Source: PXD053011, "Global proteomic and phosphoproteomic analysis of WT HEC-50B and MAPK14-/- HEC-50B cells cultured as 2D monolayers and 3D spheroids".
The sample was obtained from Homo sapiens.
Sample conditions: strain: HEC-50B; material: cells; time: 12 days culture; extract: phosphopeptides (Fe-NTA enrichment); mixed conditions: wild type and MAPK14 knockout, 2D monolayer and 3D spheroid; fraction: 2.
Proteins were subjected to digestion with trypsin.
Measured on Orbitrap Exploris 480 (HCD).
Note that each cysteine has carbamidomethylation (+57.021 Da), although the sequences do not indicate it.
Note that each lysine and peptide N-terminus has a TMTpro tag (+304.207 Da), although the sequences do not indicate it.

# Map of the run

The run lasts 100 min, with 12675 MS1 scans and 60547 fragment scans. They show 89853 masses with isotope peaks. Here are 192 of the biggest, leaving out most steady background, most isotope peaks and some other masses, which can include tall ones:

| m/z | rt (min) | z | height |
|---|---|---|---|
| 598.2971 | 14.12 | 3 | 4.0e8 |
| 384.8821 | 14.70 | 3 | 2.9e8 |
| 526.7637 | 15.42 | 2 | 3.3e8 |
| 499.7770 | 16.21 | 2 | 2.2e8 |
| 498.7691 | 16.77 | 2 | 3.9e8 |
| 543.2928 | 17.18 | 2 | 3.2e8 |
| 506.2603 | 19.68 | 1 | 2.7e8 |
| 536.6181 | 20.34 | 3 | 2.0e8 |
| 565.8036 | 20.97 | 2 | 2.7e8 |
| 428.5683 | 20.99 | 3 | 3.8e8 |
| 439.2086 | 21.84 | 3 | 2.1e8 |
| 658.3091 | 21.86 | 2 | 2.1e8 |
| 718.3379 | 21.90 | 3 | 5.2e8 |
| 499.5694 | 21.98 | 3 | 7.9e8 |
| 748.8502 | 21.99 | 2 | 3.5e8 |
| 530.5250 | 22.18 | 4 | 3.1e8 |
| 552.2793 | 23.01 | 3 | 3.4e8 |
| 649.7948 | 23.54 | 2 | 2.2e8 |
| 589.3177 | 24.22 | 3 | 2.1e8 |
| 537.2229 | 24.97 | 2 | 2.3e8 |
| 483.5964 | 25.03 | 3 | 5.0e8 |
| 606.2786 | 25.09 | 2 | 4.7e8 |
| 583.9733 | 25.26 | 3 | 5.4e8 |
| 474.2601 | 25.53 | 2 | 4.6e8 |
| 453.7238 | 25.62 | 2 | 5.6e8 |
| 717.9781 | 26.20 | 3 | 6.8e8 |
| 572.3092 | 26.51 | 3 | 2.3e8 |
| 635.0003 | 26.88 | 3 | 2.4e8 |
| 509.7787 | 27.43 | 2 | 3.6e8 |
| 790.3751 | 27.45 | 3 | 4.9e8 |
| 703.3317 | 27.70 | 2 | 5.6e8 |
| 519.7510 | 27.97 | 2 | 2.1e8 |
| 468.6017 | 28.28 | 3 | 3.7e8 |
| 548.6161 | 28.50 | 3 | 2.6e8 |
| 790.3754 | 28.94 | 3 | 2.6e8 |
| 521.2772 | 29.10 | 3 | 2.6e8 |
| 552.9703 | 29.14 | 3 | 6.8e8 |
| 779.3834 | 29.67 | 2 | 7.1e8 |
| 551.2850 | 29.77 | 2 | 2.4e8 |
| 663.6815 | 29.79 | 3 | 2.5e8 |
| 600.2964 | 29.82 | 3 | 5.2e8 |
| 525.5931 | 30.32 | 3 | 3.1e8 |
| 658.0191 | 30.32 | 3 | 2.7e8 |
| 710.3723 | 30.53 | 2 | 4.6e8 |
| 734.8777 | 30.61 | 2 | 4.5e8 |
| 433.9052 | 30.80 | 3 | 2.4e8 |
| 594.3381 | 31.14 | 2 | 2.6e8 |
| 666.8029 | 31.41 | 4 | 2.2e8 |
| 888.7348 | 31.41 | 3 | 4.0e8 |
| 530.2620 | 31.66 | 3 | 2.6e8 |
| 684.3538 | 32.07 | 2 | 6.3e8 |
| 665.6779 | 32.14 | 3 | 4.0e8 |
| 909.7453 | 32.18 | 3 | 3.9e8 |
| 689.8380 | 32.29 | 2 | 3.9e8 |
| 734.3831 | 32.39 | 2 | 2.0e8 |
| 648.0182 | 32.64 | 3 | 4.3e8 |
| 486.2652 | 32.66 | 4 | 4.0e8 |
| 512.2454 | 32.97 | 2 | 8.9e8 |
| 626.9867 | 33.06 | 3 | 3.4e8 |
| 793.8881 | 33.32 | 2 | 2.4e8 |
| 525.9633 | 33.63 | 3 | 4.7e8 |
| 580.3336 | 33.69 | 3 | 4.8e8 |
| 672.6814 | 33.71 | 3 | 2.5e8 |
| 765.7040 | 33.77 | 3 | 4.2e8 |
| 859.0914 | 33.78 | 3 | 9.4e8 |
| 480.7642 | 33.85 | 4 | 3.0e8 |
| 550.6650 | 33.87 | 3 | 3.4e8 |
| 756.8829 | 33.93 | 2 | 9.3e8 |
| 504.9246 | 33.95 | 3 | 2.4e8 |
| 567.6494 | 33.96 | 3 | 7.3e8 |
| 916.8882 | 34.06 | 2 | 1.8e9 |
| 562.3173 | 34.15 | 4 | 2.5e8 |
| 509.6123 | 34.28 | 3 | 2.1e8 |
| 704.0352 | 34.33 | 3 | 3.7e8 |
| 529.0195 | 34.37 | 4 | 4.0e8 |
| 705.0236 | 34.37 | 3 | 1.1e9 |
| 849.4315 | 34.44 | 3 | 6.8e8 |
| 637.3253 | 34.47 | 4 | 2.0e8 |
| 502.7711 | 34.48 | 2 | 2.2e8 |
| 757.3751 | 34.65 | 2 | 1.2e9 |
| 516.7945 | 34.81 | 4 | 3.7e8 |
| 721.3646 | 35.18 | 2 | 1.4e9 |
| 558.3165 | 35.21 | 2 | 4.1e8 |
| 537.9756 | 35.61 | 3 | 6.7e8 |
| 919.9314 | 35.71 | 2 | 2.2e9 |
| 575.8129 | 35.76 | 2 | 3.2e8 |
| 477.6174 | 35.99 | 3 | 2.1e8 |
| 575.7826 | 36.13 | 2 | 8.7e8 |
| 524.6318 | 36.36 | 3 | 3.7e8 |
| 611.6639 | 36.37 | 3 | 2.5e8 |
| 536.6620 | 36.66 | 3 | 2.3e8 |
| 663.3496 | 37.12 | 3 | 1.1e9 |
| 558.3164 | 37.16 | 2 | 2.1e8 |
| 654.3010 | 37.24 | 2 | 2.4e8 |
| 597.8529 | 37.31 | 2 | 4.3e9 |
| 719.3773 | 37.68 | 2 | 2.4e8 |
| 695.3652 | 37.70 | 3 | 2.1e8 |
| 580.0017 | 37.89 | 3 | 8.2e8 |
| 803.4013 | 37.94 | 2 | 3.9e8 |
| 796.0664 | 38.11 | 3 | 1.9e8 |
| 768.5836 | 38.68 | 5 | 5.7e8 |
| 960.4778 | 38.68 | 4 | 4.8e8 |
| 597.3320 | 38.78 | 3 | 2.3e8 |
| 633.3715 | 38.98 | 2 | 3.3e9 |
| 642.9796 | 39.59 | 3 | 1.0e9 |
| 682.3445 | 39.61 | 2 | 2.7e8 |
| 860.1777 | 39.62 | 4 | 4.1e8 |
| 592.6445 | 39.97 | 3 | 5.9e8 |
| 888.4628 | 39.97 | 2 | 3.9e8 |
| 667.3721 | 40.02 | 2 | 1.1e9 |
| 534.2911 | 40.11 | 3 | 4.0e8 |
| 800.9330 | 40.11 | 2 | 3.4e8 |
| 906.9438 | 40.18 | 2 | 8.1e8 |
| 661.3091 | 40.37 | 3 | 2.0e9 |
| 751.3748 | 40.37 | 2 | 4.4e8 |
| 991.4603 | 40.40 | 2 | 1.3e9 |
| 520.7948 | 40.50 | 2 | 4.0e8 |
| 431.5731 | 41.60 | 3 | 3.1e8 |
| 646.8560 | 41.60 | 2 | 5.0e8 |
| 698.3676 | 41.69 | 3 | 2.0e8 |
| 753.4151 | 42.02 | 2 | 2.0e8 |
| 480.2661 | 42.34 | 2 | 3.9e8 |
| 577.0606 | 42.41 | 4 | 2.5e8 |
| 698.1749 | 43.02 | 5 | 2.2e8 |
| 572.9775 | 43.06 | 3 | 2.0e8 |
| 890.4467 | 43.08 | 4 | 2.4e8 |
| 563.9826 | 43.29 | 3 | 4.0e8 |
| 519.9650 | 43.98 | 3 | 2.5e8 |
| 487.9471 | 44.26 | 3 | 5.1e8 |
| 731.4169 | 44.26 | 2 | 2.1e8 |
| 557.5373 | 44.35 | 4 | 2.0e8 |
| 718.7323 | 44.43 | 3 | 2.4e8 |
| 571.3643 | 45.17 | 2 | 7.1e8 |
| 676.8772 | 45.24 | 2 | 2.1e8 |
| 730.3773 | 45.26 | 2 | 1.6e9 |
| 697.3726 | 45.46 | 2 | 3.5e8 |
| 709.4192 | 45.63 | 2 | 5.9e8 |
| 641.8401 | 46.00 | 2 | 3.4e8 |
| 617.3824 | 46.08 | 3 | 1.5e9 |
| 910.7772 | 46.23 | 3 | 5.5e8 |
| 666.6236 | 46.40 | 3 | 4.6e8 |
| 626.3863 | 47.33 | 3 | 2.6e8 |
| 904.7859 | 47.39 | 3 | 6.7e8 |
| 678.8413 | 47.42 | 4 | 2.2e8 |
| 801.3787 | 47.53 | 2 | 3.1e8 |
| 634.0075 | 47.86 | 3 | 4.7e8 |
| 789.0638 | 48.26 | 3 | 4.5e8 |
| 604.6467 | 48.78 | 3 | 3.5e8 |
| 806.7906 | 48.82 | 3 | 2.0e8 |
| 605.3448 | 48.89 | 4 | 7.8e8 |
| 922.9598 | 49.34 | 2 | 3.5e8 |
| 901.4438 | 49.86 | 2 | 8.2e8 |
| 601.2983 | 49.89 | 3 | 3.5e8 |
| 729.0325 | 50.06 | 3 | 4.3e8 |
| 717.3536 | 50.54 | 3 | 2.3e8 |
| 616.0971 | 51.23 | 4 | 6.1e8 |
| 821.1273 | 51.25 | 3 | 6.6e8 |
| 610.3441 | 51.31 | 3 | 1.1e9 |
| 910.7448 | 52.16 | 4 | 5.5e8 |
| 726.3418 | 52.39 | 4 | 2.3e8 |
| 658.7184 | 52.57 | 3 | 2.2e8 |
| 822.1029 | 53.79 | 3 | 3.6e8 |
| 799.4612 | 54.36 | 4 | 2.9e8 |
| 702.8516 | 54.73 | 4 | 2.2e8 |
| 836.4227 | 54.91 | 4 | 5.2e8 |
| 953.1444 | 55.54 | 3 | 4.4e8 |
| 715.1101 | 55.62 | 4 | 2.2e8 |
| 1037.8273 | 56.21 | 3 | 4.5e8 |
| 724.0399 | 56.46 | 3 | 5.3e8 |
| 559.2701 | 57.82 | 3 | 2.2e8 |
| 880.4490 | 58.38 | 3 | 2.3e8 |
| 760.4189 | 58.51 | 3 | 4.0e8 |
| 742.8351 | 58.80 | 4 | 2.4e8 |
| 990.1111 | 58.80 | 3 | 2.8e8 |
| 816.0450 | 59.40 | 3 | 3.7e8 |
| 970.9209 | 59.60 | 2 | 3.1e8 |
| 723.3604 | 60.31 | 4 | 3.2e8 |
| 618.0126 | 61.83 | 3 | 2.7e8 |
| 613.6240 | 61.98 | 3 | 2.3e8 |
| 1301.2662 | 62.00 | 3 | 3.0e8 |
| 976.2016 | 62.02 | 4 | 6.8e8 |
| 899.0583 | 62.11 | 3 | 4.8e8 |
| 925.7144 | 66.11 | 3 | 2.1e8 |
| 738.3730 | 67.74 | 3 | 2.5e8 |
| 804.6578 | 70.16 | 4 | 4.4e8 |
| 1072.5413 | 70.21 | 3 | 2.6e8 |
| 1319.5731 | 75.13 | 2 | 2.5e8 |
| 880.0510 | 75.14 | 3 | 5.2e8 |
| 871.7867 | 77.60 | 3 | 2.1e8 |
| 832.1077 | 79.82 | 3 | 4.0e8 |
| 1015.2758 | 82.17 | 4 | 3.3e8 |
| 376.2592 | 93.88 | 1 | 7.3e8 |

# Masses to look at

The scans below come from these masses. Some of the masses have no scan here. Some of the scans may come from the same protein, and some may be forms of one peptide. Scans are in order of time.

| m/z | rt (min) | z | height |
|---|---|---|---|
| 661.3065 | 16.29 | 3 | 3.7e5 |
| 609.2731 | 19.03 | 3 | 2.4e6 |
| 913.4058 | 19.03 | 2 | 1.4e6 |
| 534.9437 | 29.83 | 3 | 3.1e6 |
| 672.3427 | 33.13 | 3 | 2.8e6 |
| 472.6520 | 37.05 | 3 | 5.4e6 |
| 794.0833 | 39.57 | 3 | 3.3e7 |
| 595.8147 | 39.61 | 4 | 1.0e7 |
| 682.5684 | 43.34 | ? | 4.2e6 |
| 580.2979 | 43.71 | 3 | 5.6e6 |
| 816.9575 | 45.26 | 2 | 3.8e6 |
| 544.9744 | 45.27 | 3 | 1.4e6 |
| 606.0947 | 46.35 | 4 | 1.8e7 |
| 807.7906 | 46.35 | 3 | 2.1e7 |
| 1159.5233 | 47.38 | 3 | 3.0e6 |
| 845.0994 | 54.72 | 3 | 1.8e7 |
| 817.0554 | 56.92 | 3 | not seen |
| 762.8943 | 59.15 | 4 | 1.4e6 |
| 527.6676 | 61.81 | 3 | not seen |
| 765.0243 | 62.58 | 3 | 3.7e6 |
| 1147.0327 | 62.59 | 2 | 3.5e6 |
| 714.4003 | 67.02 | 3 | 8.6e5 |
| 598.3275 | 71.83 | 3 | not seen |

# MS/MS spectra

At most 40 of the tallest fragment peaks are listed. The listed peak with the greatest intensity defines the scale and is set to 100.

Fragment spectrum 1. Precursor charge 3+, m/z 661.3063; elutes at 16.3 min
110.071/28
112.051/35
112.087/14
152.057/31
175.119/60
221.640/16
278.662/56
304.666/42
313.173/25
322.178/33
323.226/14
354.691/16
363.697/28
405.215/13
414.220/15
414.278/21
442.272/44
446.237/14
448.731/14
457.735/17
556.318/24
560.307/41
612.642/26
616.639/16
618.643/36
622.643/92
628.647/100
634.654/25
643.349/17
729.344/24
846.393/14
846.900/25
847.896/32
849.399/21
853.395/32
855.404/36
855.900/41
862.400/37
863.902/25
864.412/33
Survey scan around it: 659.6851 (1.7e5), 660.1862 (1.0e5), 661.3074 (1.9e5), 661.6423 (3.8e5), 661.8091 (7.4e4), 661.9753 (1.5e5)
Matched peaks: precursor-H3PO4 3+ at 628.647, y1 at 175.119, b2 2+ at 278.662, b1 at 442.272, y5 2+ at 304.666, b3 2+ at 322.178, immonium H at 110.071, b4-H3PO4 2+ at 363.697, b3-H2O 2+ at 313.173, b2 at 556.318, a1 at 414.278, b3 at 643.349, b6-H3PO4 2+ at 457.735, b1 2+ at 221.640, b5-H3PO4 2+ at 414.220, immonium R-NH3 at 112.087
Putative IDs: {"HNST(+79.97)TSSTSSGGYRR": "low", "HNSTT(+79.97)SSTSSGGYRR": "very low", "HNSTTS(+79.97)STSSGGYRR": "very low", "HNS(+79.97)TTSSTSSGGYRR": "very low"}
From: Abl interactor 1 (ABI1, Q8IZP0)

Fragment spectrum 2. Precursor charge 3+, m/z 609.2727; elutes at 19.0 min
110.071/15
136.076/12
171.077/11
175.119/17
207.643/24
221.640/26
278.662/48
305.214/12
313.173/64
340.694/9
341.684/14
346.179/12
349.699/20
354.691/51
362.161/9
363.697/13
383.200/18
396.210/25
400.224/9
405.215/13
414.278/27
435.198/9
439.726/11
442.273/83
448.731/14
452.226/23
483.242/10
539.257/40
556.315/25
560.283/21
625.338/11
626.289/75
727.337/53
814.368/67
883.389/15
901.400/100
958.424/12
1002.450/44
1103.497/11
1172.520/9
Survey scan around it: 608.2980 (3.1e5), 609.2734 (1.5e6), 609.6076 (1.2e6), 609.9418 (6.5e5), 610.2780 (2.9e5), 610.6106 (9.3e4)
Matched peaks: y9 at 901.400, b1 at 442.273, y6 at 626.289, y8 at 814.368, b3-H3PO4 2+ at 313.173, y7 at 727.337, b2 2+ at 278.662, y10 at 1002.450, y5 at 539.257, a1 at 414.278, b1 2+ at 221.640, b2 at 556.315, y4 at 452.226, y1 at 175.119, y9-H2O at 883.389, immonium H at 110.071, b4-H3PO4 2+ at 363.697, immonium Y at 136.076, cleaved tag at 305.214, y11 at 1103.497, b3-H3PO4 at 625.338, b3 2+ at 362.161, y12-H3PO4 at 1172.520, y4-NH3 at 435.198
Putative IDs: {"HNS(+79.97)TTSSTSSGGYR": "very high"}
From: Abl interactor 1 (ABI1, Q8IZP0)

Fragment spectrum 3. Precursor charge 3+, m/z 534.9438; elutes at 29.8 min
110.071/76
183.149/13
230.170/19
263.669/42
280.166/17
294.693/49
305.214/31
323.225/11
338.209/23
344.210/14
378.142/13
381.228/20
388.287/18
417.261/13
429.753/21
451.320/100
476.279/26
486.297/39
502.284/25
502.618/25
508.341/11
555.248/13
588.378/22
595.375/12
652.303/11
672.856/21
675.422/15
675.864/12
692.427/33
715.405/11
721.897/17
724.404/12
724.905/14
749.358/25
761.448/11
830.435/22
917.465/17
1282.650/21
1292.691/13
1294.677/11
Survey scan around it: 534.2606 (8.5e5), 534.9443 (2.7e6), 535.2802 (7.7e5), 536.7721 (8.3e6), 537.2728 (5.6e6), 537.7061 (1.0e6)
Matched peaks: y1 at 451.320, immonium H at 110.071, y2 2+ at 294.693, cleaved tag at 305.214, b2 at 476.279, precursor-H3PO4 3+ isotope at 502.618, precursor-H3PO4 3+ at 502.284, y3 2+ at 338.209, y2 at 588.378, b6-H3PO4 at 830.435, b7-H3PO4 at 917.465, b5-H3PO4 at 715.405
Putative IDs: {"GNLS(+79.97)GN(+0.98)SHK": "low"}
From: Arginine/serine-rich protein PNISR (PNISR, Q8TF01), if the peptide is right

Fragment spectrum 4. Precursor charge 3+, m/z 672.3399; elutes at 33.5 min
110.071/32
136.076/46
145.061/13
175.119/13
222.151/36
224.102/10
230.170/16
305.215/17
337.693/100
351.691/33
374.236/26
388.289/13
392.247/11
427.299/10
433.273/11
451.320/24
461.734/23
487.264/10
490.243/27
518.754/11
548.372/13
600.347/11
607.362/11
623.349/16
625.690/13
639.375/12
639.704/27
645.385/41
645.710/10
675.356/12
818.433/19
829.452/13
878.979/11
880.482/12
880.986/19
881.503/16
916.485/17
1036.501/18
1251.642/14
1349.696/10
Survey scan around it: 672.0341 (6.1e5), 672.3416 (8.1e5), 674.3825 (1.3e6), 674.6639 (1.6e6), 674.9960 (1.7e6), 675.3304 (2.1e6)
Matched peaks: immonium H at 110.071, cleaved tag at 305.215, y9 at 916.485, y1 at 175.119, y8 at 829.452, y6 at 600.347, b1 at 392.247, y5 at 487.264
Putative IDs: {"SPPPPT(+79.97)HSTQLGAPSR selected as M+1": "very low", "S(+79.97)PPPPTHSTQLGAPSR selected as M+1": "very low", "SPPPPTHS(+79.97)TQLGAPSR selected as M+1": "very low"}
From: Myocyte-specific enhancer factor 2D (MEF2D, Q14814)

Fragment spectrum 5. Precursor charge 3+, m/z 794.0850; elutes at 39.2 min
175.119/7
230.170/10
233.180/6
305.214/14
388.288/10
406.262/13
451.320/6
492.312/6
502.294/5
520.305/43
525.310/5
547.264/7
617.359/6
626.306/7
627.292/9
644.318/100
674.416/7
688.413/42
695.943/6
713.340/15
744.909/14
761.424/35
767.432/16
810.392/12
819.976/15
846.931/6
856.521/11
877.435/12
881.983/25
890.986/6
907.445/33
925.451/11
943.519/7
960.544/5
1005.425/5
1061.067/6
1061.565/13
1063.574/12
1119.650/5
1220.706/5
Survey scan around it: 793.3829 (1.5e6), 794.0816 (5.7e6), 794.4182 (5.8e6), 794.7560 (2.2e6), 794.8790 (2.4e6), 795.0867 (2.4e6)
Matched peaks: y6 at 644.318, b2 at 520.305, b7 2+ at 688.413, precursor-H3PO4 3+ at 761.424, y9-H3PO4 at 907.445, y14-H3PO4 2+ at 881.983, b10-H3PO4 2+ at 819.976, y7-H3PO4 at 713.340, cleaved tag at 305.214, b1 at 406.262, y8-H3PO4 at 810.392, PPTQK internal at 856.521, y6-NH3 at 627.292, y1 at 175.119, b6 at 943.519, y6-H2O at 626.306, y5 at 547.264, a2 at 492.312, b3 at 617.359, b2-H2O at 502.294, y9 at 1005.425
Putative IDs: {"TNPPTQKPPS(+79.97)PPMSGR": "very high"}
From: Abl interactor 1 (ABI1, Q8IZP0)

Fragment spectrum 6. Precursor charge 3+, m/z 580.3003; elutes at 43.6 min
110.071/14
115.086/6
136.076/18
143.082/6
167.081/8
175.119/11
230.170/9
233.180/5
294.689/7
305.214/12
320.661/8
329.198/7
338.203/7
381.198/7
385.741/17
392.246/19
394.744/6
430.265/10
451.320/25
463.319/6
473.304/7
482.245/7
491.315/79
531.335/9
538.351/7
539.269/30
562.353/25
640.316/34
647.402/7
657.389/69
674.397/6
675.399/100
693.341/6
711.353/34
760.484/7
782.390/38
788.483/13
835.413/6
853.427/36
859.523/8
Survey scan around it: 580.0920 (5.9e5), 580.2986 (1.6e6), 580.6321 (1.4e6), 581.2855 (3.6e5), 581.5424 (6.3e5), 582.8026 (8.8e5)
Matched peaks: b4 at 675.399, b2 at 491.315, b4-H2O at 657.389, y8-H3PO4 at 782.390, y9-H3PO4 at 853.427, y7-H3PO4 at 711.353, y6-H3PO4 at 640.316, y5-H3PO4 at 539.269, b1 at 392.246, immonium H at 110.071, b5 at 788.483, cleaved tag at 305.214, y1 at 175.119, y6-H3PO4 2+ at 320.661, b6 at 859.523, b2-H2O at 473.304, a4 at 647.402, y4-H3PO4 at 482.245, a5 at 760.484, y3-H3PO4 at 381.198, a2 at 463.319, AA internal at 143.082, AA-CO internal at 115.086
Putative IDs: {"SVPSIAAATGTHS(+79.97)R": "high", "SVPSIAAATGT(+79.97)HSR": "very low"}
From: Angiomotin-like protein 1 (AMOTL1, Q8IY63)

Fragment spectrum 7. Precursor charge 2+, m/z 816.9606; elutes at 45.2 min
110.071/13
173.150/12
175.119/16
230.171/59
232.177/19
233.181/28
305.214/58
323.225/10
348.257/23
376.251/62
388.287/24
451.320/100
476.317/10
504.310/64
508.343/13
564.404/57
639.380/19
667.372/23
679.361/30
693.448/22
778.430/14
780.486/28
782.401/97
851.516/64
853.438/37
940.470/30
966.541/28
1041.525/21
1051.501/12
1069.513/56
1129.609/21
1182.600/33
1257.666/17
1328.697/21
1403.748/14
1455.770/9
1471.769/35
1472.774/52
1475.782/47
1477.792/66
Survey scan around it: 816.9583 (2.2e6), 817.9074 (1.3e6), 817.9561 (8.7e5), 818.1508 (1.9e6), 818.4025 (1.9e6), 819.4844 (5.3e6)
Matched peaks: y1 at 451.320, b4 at 782.401, b2 at 504.310, y5 at 851.516, b1 at 376.251, cleaved tag at 305.214, y2 at 564.404, b7 at 1069.513, b5 at 853.438, b8 at 1182.600, b6 at 940.470, y6 at 966.541, y4 at 780.486, b3 at 667.372, a1 at 348.257, y3 at 693.448, y7 at 1129.609, a7 at 1041.525, a3 at 639.380, y8 at 1257.666, b7-H2O at 1051.501, a2 at 476.317
Putative IDs: {"AQYDASELK": "very high"}
From: Annexin A2 (ANXA2, P07355) (or a close relative)

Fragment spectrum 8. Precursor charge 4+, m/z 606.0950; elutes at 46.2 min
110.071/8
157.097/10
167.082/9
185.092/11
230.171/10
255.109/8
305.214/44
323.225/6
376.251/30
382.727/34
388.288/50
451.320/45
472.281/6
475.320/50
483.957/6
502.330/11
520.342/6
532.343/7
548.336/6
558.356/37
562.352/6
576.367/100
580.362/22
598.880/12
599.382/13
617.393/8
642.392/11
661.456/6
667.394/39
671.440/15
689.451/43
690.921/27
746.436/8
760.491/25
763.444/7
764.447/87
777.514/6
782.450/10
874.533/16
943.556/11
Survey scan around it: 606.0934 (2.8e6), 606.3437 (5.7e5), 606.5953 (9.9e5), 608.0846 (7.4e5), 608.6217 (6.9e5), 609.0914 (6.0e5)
Matched peaks: b3 at 576.367, y4 at 764.447, b2 at 475.320, y1 at 451.320, cleaved tag at 305.214, b4 at 689.451, y3 at 667.394, b3-H2O at 558.356, y4 2+ at 382.727, b1 at 376.251, y7 2+ at 690.921, b5 at 760.491, y2 at 580.362, b6 at 874.533, b4-H2O at 671.440, PSK-H2O internal at 599.382, y5 2+ at 598.880, SK-H2O internal at 502.330, b7-H3PO4 at 943.556, y6 2+ at 642.392, PS internal at 185.092, PS-CO internal at 157.097, y9-H3PO4 2+ at 782.450, PS-H2O internal at 167.082, y4-H2O at 746.436, PSK internal at 617.393, SK internal at 520.342, y2-H2O at 562.352, a4 at 661.456
Putative IDs: {"AVTIANS(+79.97)PSKPSEK": "very high"}
From: Serum response factor-binding protein 1 (SRFBP1, Q8NEF9)

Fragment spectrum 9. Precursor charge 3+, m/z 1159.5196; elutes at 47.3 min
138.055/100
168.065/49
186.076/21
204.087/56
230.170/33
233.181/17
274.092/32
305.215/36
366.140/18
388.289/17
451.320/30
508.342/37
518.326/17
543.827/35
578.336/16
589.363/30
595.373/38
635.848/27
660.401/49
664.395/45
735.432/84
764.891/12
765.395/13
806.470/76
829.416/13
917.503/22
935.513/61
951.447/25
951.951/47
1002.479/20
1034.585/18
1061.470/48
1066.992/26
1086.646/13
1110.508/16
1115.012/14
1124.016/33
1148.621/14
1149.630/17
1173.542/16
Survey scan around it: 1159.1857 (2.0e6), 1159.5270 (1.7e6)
Matched peaks: y5-H3PO4 at 735.432, y6-H3PO4 at 806.470, y7-H3PO4 at 935.513, b11-H3PO4 2+ isotope at 951.951, y4-H3PO4 at 664.395, y3 at 595.373, y2 at 508.342, cleaved tag at 305.215, b4 2+ at 543.827, y1 at 451.320, b6-H3PO4 2+ at 635.848, b11-H3PO4 2+ at 951.447, y8-H3PO4 at 1034.585, y9-H3PO4 isotope at 1149.630, y9-H3PO4 at 1148.621, b9-H3PO4 2+ at 829.416, b4 at 1086.646, b8-H3PO4 2+ isotope at 765.395, b8-H3PO4 2+ at 764.891
Putative IDs: {"SKFDS(+79.97)DEEEEDTENVEAAS(+79.97)SGK selected as M+1": "high"}
From: Arginine/serine-rich protein PNISR (PNISR, Q8TF01)

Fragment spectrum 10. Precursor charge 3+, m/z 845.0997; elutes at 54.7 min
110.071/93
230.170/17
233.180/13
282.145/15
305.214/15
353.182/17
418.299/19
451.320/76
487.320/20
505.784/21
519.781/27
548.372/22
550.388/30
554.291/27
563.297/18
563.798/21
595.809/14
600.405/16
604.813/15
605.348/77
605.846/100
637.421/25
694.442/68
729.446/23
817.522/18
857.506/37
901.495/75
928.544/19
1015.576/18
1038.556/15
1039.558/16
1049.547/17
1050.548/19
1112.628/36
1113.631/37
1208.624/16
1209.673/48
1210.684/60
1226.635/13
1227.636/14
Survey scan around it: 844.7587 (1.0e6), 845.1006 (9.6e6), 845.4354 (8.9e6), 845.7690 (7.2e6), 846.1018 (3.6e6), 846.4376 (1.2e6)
Matched peaks: y9 2+ isotope at 605.846, immonium H at 110.071, y9 2+ at 605.348, y1 at 451.320, b6-H3PO4 at 901.495, y4 at 694.442, y9 isotope at 1210.684, y9 at 1209.673, y5 at 857.506, y8 isotope at 1113.631, y8 at 1112.628, y2 at 550.388, b7-H3PO4 2+ at 519.781, y3 at 637.421, b4-H3PO4 at 729.446, b8-H3PO4 2+ isotope at 563.798, b2-H3PO4 at 487.320, b1 at 418.299, y6 at 928.544, b8-H3PO4 2+ at 563.297, y7 at 1015.576, PPSA internal at 353.182, b3-H3PO4 at 600.405, b7-H3PO4 isotope at 1039.558, b7-H3PO4 at 1038.556, PPS internal at 282.145, cleaved tag at 305.214, b9-H3PO4 isotope at 1227.636, b9-H3PO4 at 1226.635
Putative IDs: {"LS(+79.97)LEGDHSTPPSAYGSVK": "very high"}
From: Annexin A2 (ANXA2, P07355) (or a close relative)

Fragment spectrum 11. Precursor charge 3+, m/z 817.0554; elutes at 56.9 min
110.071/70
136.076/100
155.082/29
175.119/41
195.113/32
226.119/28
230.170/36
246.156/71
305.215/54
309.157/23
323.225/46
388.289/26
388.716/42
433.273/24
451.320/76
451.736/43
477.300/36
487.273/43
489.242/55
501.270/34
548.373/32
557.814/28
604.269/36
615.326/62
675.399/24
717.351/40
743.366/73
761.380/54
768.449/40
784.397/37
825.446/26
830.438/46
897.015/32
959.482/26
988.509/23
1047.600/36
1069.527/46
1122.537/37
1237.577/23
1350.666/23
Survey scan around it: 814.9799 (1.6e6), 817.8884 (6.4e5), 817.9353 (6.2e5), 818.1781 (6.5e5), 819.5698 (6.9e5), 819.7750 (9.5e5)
Matched peaks: immonium Y at 136.076, y2 at 246.156, b9-H3PO4 2+ at 615.326, y4 at 489.242, cleaved tag at 305.215, b11-H3PO4 2+ at 761.380, y7 at 830.438, b6-H3PO4 2+ at 451.736, b4 2+ at 388.716, y1 at 175.119, y6 at 717.351, precursor-H3PO4 3+ at 784.397, y9 at 1122.537, y5 at 604.269, b7-H3PO4 2+ at 501.270, b8-H3PO4 2+ at 557.814, y8 at 959.482, y11 at 1350.666, y10 at 1237.577
Putative IDs: {"RAEDGS(+79.97)VIDYELIDQDAR": "very high"}
From: Annexin A2 (ANXA2, P07355)

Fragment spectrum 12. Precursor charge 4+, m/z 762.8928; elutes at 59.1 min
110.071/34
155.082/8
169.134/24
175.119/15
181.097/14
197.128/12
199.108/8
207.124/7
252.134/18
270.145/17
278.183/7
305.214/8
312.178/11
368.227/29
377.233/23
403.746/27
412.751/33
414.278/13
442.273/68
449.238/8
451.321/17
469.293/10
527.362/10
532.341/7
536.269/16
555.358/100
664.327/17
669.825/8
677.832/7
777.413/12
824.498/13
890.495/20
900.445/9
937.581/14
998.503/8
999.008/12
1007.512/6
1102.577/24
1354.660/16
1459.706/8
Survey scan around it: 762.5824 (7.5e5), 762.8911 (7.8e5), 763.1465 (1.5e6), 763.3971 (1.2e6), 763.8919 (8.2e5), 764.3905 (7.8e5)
Matched peaks: b2 at 555.358, b1 at 442.273, immonium H at 110.071, b5 2+ at 412.751, b4-H2O 2+ at 368.227, b5-H2O 2+ at 403.746, PV-CO internal at 169.134, y9 at 1102.577, b4 2+ at 377.233, y7 at 890.495, PTA-H2O internal at 252.134, PTA internal at 270.145, y5 at 664.327, y4 at 536.269, y1 at 175.119, b6 at 937.581, PT-H2O internal at 181.097, b5 at 824.498, a1 at 414.278, y6 at 777.413, PV internal at 197.128, y2 at 312.178, b6 2+ at 469.293, a2 at 527.362, cleaved tag at 305.214, y3 at 449.238, PT internal at 199.108, y13-H3PO4 at 1459.706, b2 2+ at 278.183, y19-H3PO4 2+ at 1007.512
Putative IDs: {"HIPTALPVSGTLSS(+79.97)SNPDLLQSHHR": "very low", "HIPTALPVSGTLSSS(+79.97)NPDLLQSHHR": "very low", "HIPTALPVSGTLS(+79.97)SSNPDLLQSHHR": "very low", "HIPTALPVS(+79.97)GTLSSSNPDLLQSHHR": "very low"}
From: Rap guanine nucleotide exchange factor 2 (RAPGEF2, Q9Y4G8)

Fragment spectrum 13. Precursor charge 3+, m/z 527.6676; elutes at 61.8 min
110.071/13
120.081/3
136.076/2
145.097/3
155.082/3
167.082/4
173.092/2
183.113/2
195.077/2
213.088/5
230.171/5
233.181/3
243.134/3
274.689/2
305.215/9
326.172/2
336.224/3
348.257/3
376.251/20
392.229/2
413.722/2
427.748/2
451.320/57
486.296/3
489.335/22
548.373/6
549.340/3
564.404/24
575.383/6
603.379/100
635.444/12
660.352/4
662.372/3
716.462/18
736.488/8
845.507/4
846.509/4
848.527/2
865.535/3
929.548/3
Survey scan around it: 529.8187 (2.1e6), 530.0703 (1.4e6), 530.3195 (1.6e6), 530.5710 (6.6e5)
Matched peaks: b3 at 603.379, y1 at 451.320, y2 at 564.404, b2 at 489.335, b1 at 376.251, b4 at 716.462, y3 at 635.444, cleaved tag at 305.215, y4 at 736.488, a3 at 575.383, b5 at 845.507, a1 at 348.257, TA-H2O internal at 155.082, IE internal at 243.134, y5 at 865.535, TA-CO internal at 145.097, TA internal at 173.092
Putative IDs: {"ALNIETAIK": "very high"}
From: Annexin A2 (ANXA2, P07355) (or a close relative)

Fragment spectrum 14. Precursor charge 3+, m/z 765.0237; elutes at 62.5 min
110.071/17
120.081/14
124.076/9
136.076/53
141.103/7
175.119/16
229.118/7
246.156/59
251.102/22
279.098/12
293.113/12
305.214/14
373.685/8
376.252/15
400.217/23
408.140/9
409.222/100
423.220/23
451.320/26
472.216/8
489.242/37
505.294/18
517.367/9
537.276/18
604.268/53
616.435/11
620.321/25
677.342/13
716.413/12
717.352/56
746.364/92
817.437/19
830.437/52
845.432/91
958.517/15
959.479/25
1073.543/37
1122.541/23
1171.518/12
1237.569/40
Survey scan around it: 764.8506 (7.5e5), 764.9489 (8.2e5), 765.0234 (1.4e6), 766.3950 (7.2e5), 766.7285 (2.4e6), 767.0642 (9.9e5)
Against scan 11, the neutral mass is about 156.10 Da lighter. The peaks in common include scan 11's y2, y4, y5, y6, y7, y8, y9 and y10.
Matched peaks: b5-H3PO4 at 746.364, b6-H3PO4 at 845.432, y2 at 246.156, y6 at 717.352, immonium Y at 136.076, y5 at 604.268, y7 at 830.437, y10 at 1237.569, y4 at 489.242, b8-H3PO4 at 1073.543, b3 at 620.321, y8 at 959.479, y9 at 1122.541, DY-CO internal at 251.102, b2 at 505.294, y1 at 175.119, b1 at 376.252, b7-H3PO4 at 958.517, cleaved tag at 305.214, b4 at 677.342, DY internal at 279.098, YE internal at 293.113, b8 at 1171.518, DYE internal at 408.140, y4-NH3 at 472.216, ID internal at 229.118
Putative IDs: {"AEDGS(+79.97)VIDYELIDQDAR": "very high"}
From: Annexin A2 (ANXA2, P07355)

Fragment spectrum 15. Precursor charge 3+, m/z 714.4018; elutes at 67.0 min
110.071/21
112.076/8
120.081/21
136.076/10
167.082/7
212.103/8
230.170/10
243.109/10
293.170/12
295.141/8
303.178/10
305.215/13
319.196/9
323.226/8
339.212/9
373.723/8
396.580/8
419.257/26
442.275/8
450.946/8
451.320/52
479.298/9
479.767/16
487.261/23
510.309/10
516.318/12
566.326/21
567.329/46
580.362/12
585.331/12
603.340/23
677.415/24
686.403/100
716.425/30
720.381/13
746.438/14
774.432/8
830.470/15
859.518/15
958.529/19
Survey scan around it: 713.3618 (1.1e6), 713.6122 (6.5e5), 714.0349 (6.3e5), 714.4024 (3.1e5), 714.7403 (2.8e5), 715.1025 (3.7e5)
Matched peaks: y1 at 451.320, b4 at 716.425, b1 at 419.257, y3 at 677.415, b3 at 603.340, b6 at 958.529, b5 at 830.470, y5-H3PO4 at 859.518, y4-H3PO4 at 746.438, cleaved tag at 305.215, b3-H2O at 585.331, y2 at 580.362, y3 2+ at 339.212, y4-H3PO4 2+ at 373.723
Putative IDs: {"NPSINQILLS(+79.97)PEK": "very high"}
From: Proteasome activator complex subunit 4 (PSME4, Q14997)

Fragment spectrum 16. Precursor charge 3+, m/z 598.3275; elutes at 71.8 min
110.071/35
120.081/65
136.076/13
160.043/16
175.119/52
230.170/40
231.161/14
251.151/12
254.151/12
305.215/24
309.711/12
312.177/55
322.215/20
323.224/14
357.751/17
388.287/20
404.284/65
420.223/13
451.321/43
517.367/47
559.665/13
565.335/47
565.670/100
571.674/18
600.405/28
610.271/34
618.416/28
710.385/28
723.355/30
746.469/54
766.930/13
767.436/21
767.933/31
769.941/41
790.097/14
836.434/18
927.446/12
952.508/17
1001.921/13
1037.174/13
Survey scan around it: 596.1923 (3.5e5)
Matched peaks: precursor-H3PO4 3+ at 565.670, b1 at 404.284, y2 at 312.177, b4 at 746.469, y1 at 175.119, b2 at 517.367, immonium H at 110.071, y5-H3PO4 at 610.271, y6-H3PO4 at 723.355, b3 at 618.416, b3-H2O at 600.405, cleaved tag at 305.215, y7-H3PO4 at 836.434
Putative IDs: {"VLTQLLLNS(+79.97)DHR": "very high"}
From: Protein odr-4 homolog (ODR4, Q5SWX8)

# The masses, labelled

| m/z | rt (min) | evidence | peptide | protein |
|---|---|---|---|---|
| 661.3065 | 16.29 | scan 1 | HNST(+79.97)TSSTSSGGYRR (site uncertain) | ABI1 |
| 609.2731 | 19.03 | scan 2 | HNS(+79.97)TTSSTSSGGYR | ABI1 |
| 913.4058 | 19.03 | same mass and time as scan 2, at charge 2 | HNS(+79.97)TTSSTSSGGYR | ABI1 |
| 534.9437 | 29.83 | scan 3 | GNLS(+79.97)GN(+0.98)SHK (only a guess) | PNISR, if the peptide is right |
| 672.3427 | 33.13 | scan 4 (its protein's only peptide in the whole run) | SPPPPT(+79.97)HSTQLGAPSR selected as M+1 (site uncertain) | MEF2D (rests on one peptide) |
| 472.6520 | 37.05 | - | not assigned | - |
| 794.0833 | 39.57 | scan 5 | TNPPTQKPPS(+79.97)PPMSGR | ABI1 |
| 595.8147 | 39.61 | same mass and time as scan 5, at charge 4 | TNPPTQKPPS(+79.97)PPMSGR | ABI1 |
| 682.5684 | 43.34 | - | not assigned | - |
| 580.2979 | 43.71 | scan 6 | SVPSIAAATGTHS(+79.97)R (site uncertain) | AMOTL1 |
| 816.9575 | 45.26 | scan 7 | AQYDASELK | ANXA2 (or a close relative) |
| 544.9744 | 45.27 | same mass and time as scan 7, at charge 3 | AQYDASELK | ANXA2 (or a close relative) |
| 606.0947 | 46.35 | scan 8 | AVTIANS(+79.97)PSKPSEK | SRFBP1 |
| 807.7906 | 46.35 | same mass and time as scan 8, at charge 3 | AVTIANS(+79.97)PSKPSEK | SRFBP1 |
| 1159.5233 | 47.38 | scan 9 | SKFDS(+79.97)DEEEEDTENVEAAS(+79.97)SGK selected as M+1 | PNISR |
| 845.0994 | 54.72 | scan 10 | LS(+79.97)LEGDHSTPPSAYGSVK | ANXA2 (or a close relative) |
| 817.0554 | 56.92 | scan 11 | RAEDGS(+79.97)VIDYELIDQDAR | ANXA2 |
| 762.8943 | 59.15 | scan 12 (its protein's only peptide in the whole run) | HIPTALPVSGTLSS(+79.97)SNPDLLQSHHR (site uncertain) | RAPGEF2 (rests on one peptide) |
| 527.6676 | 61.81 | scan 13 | ALNIETAIK | ANXA2 (or a close relative) |
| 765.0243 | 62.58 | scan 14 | AEDGS(+79.97)VIDYELIDQDAR | ANXA2 |
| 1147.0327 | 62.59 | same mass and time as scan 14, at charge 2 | AEDGS(+79.97)VIDYELIDQDAR | ANXA2 |
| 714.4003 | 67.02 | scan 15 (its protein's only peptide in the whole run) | NPSINQILLS(+79.97)PEK | PSME4 (rests on one peptide) |
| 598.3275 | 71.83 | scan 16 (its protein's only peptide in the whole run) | VLTQLLLNS(+79.97)DHR | ODR4 (rests on one peptide) |

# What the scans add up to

- Scans 1, 2 and 5: 3 peptides of Abl interactor 1 (ABI1, Q8IZP0). These scans cover residues 174-189 and 321-335 of its 508 residues.
- Scans 7, 10, 11, 13 and 14: 5 peptides of Annexin A2 (ANXA2, P07355). These scans cover residues 11-28, 39-47, 107-115 and 179-196 of its 339 residues. 3 of the peptides could also come from a close relative.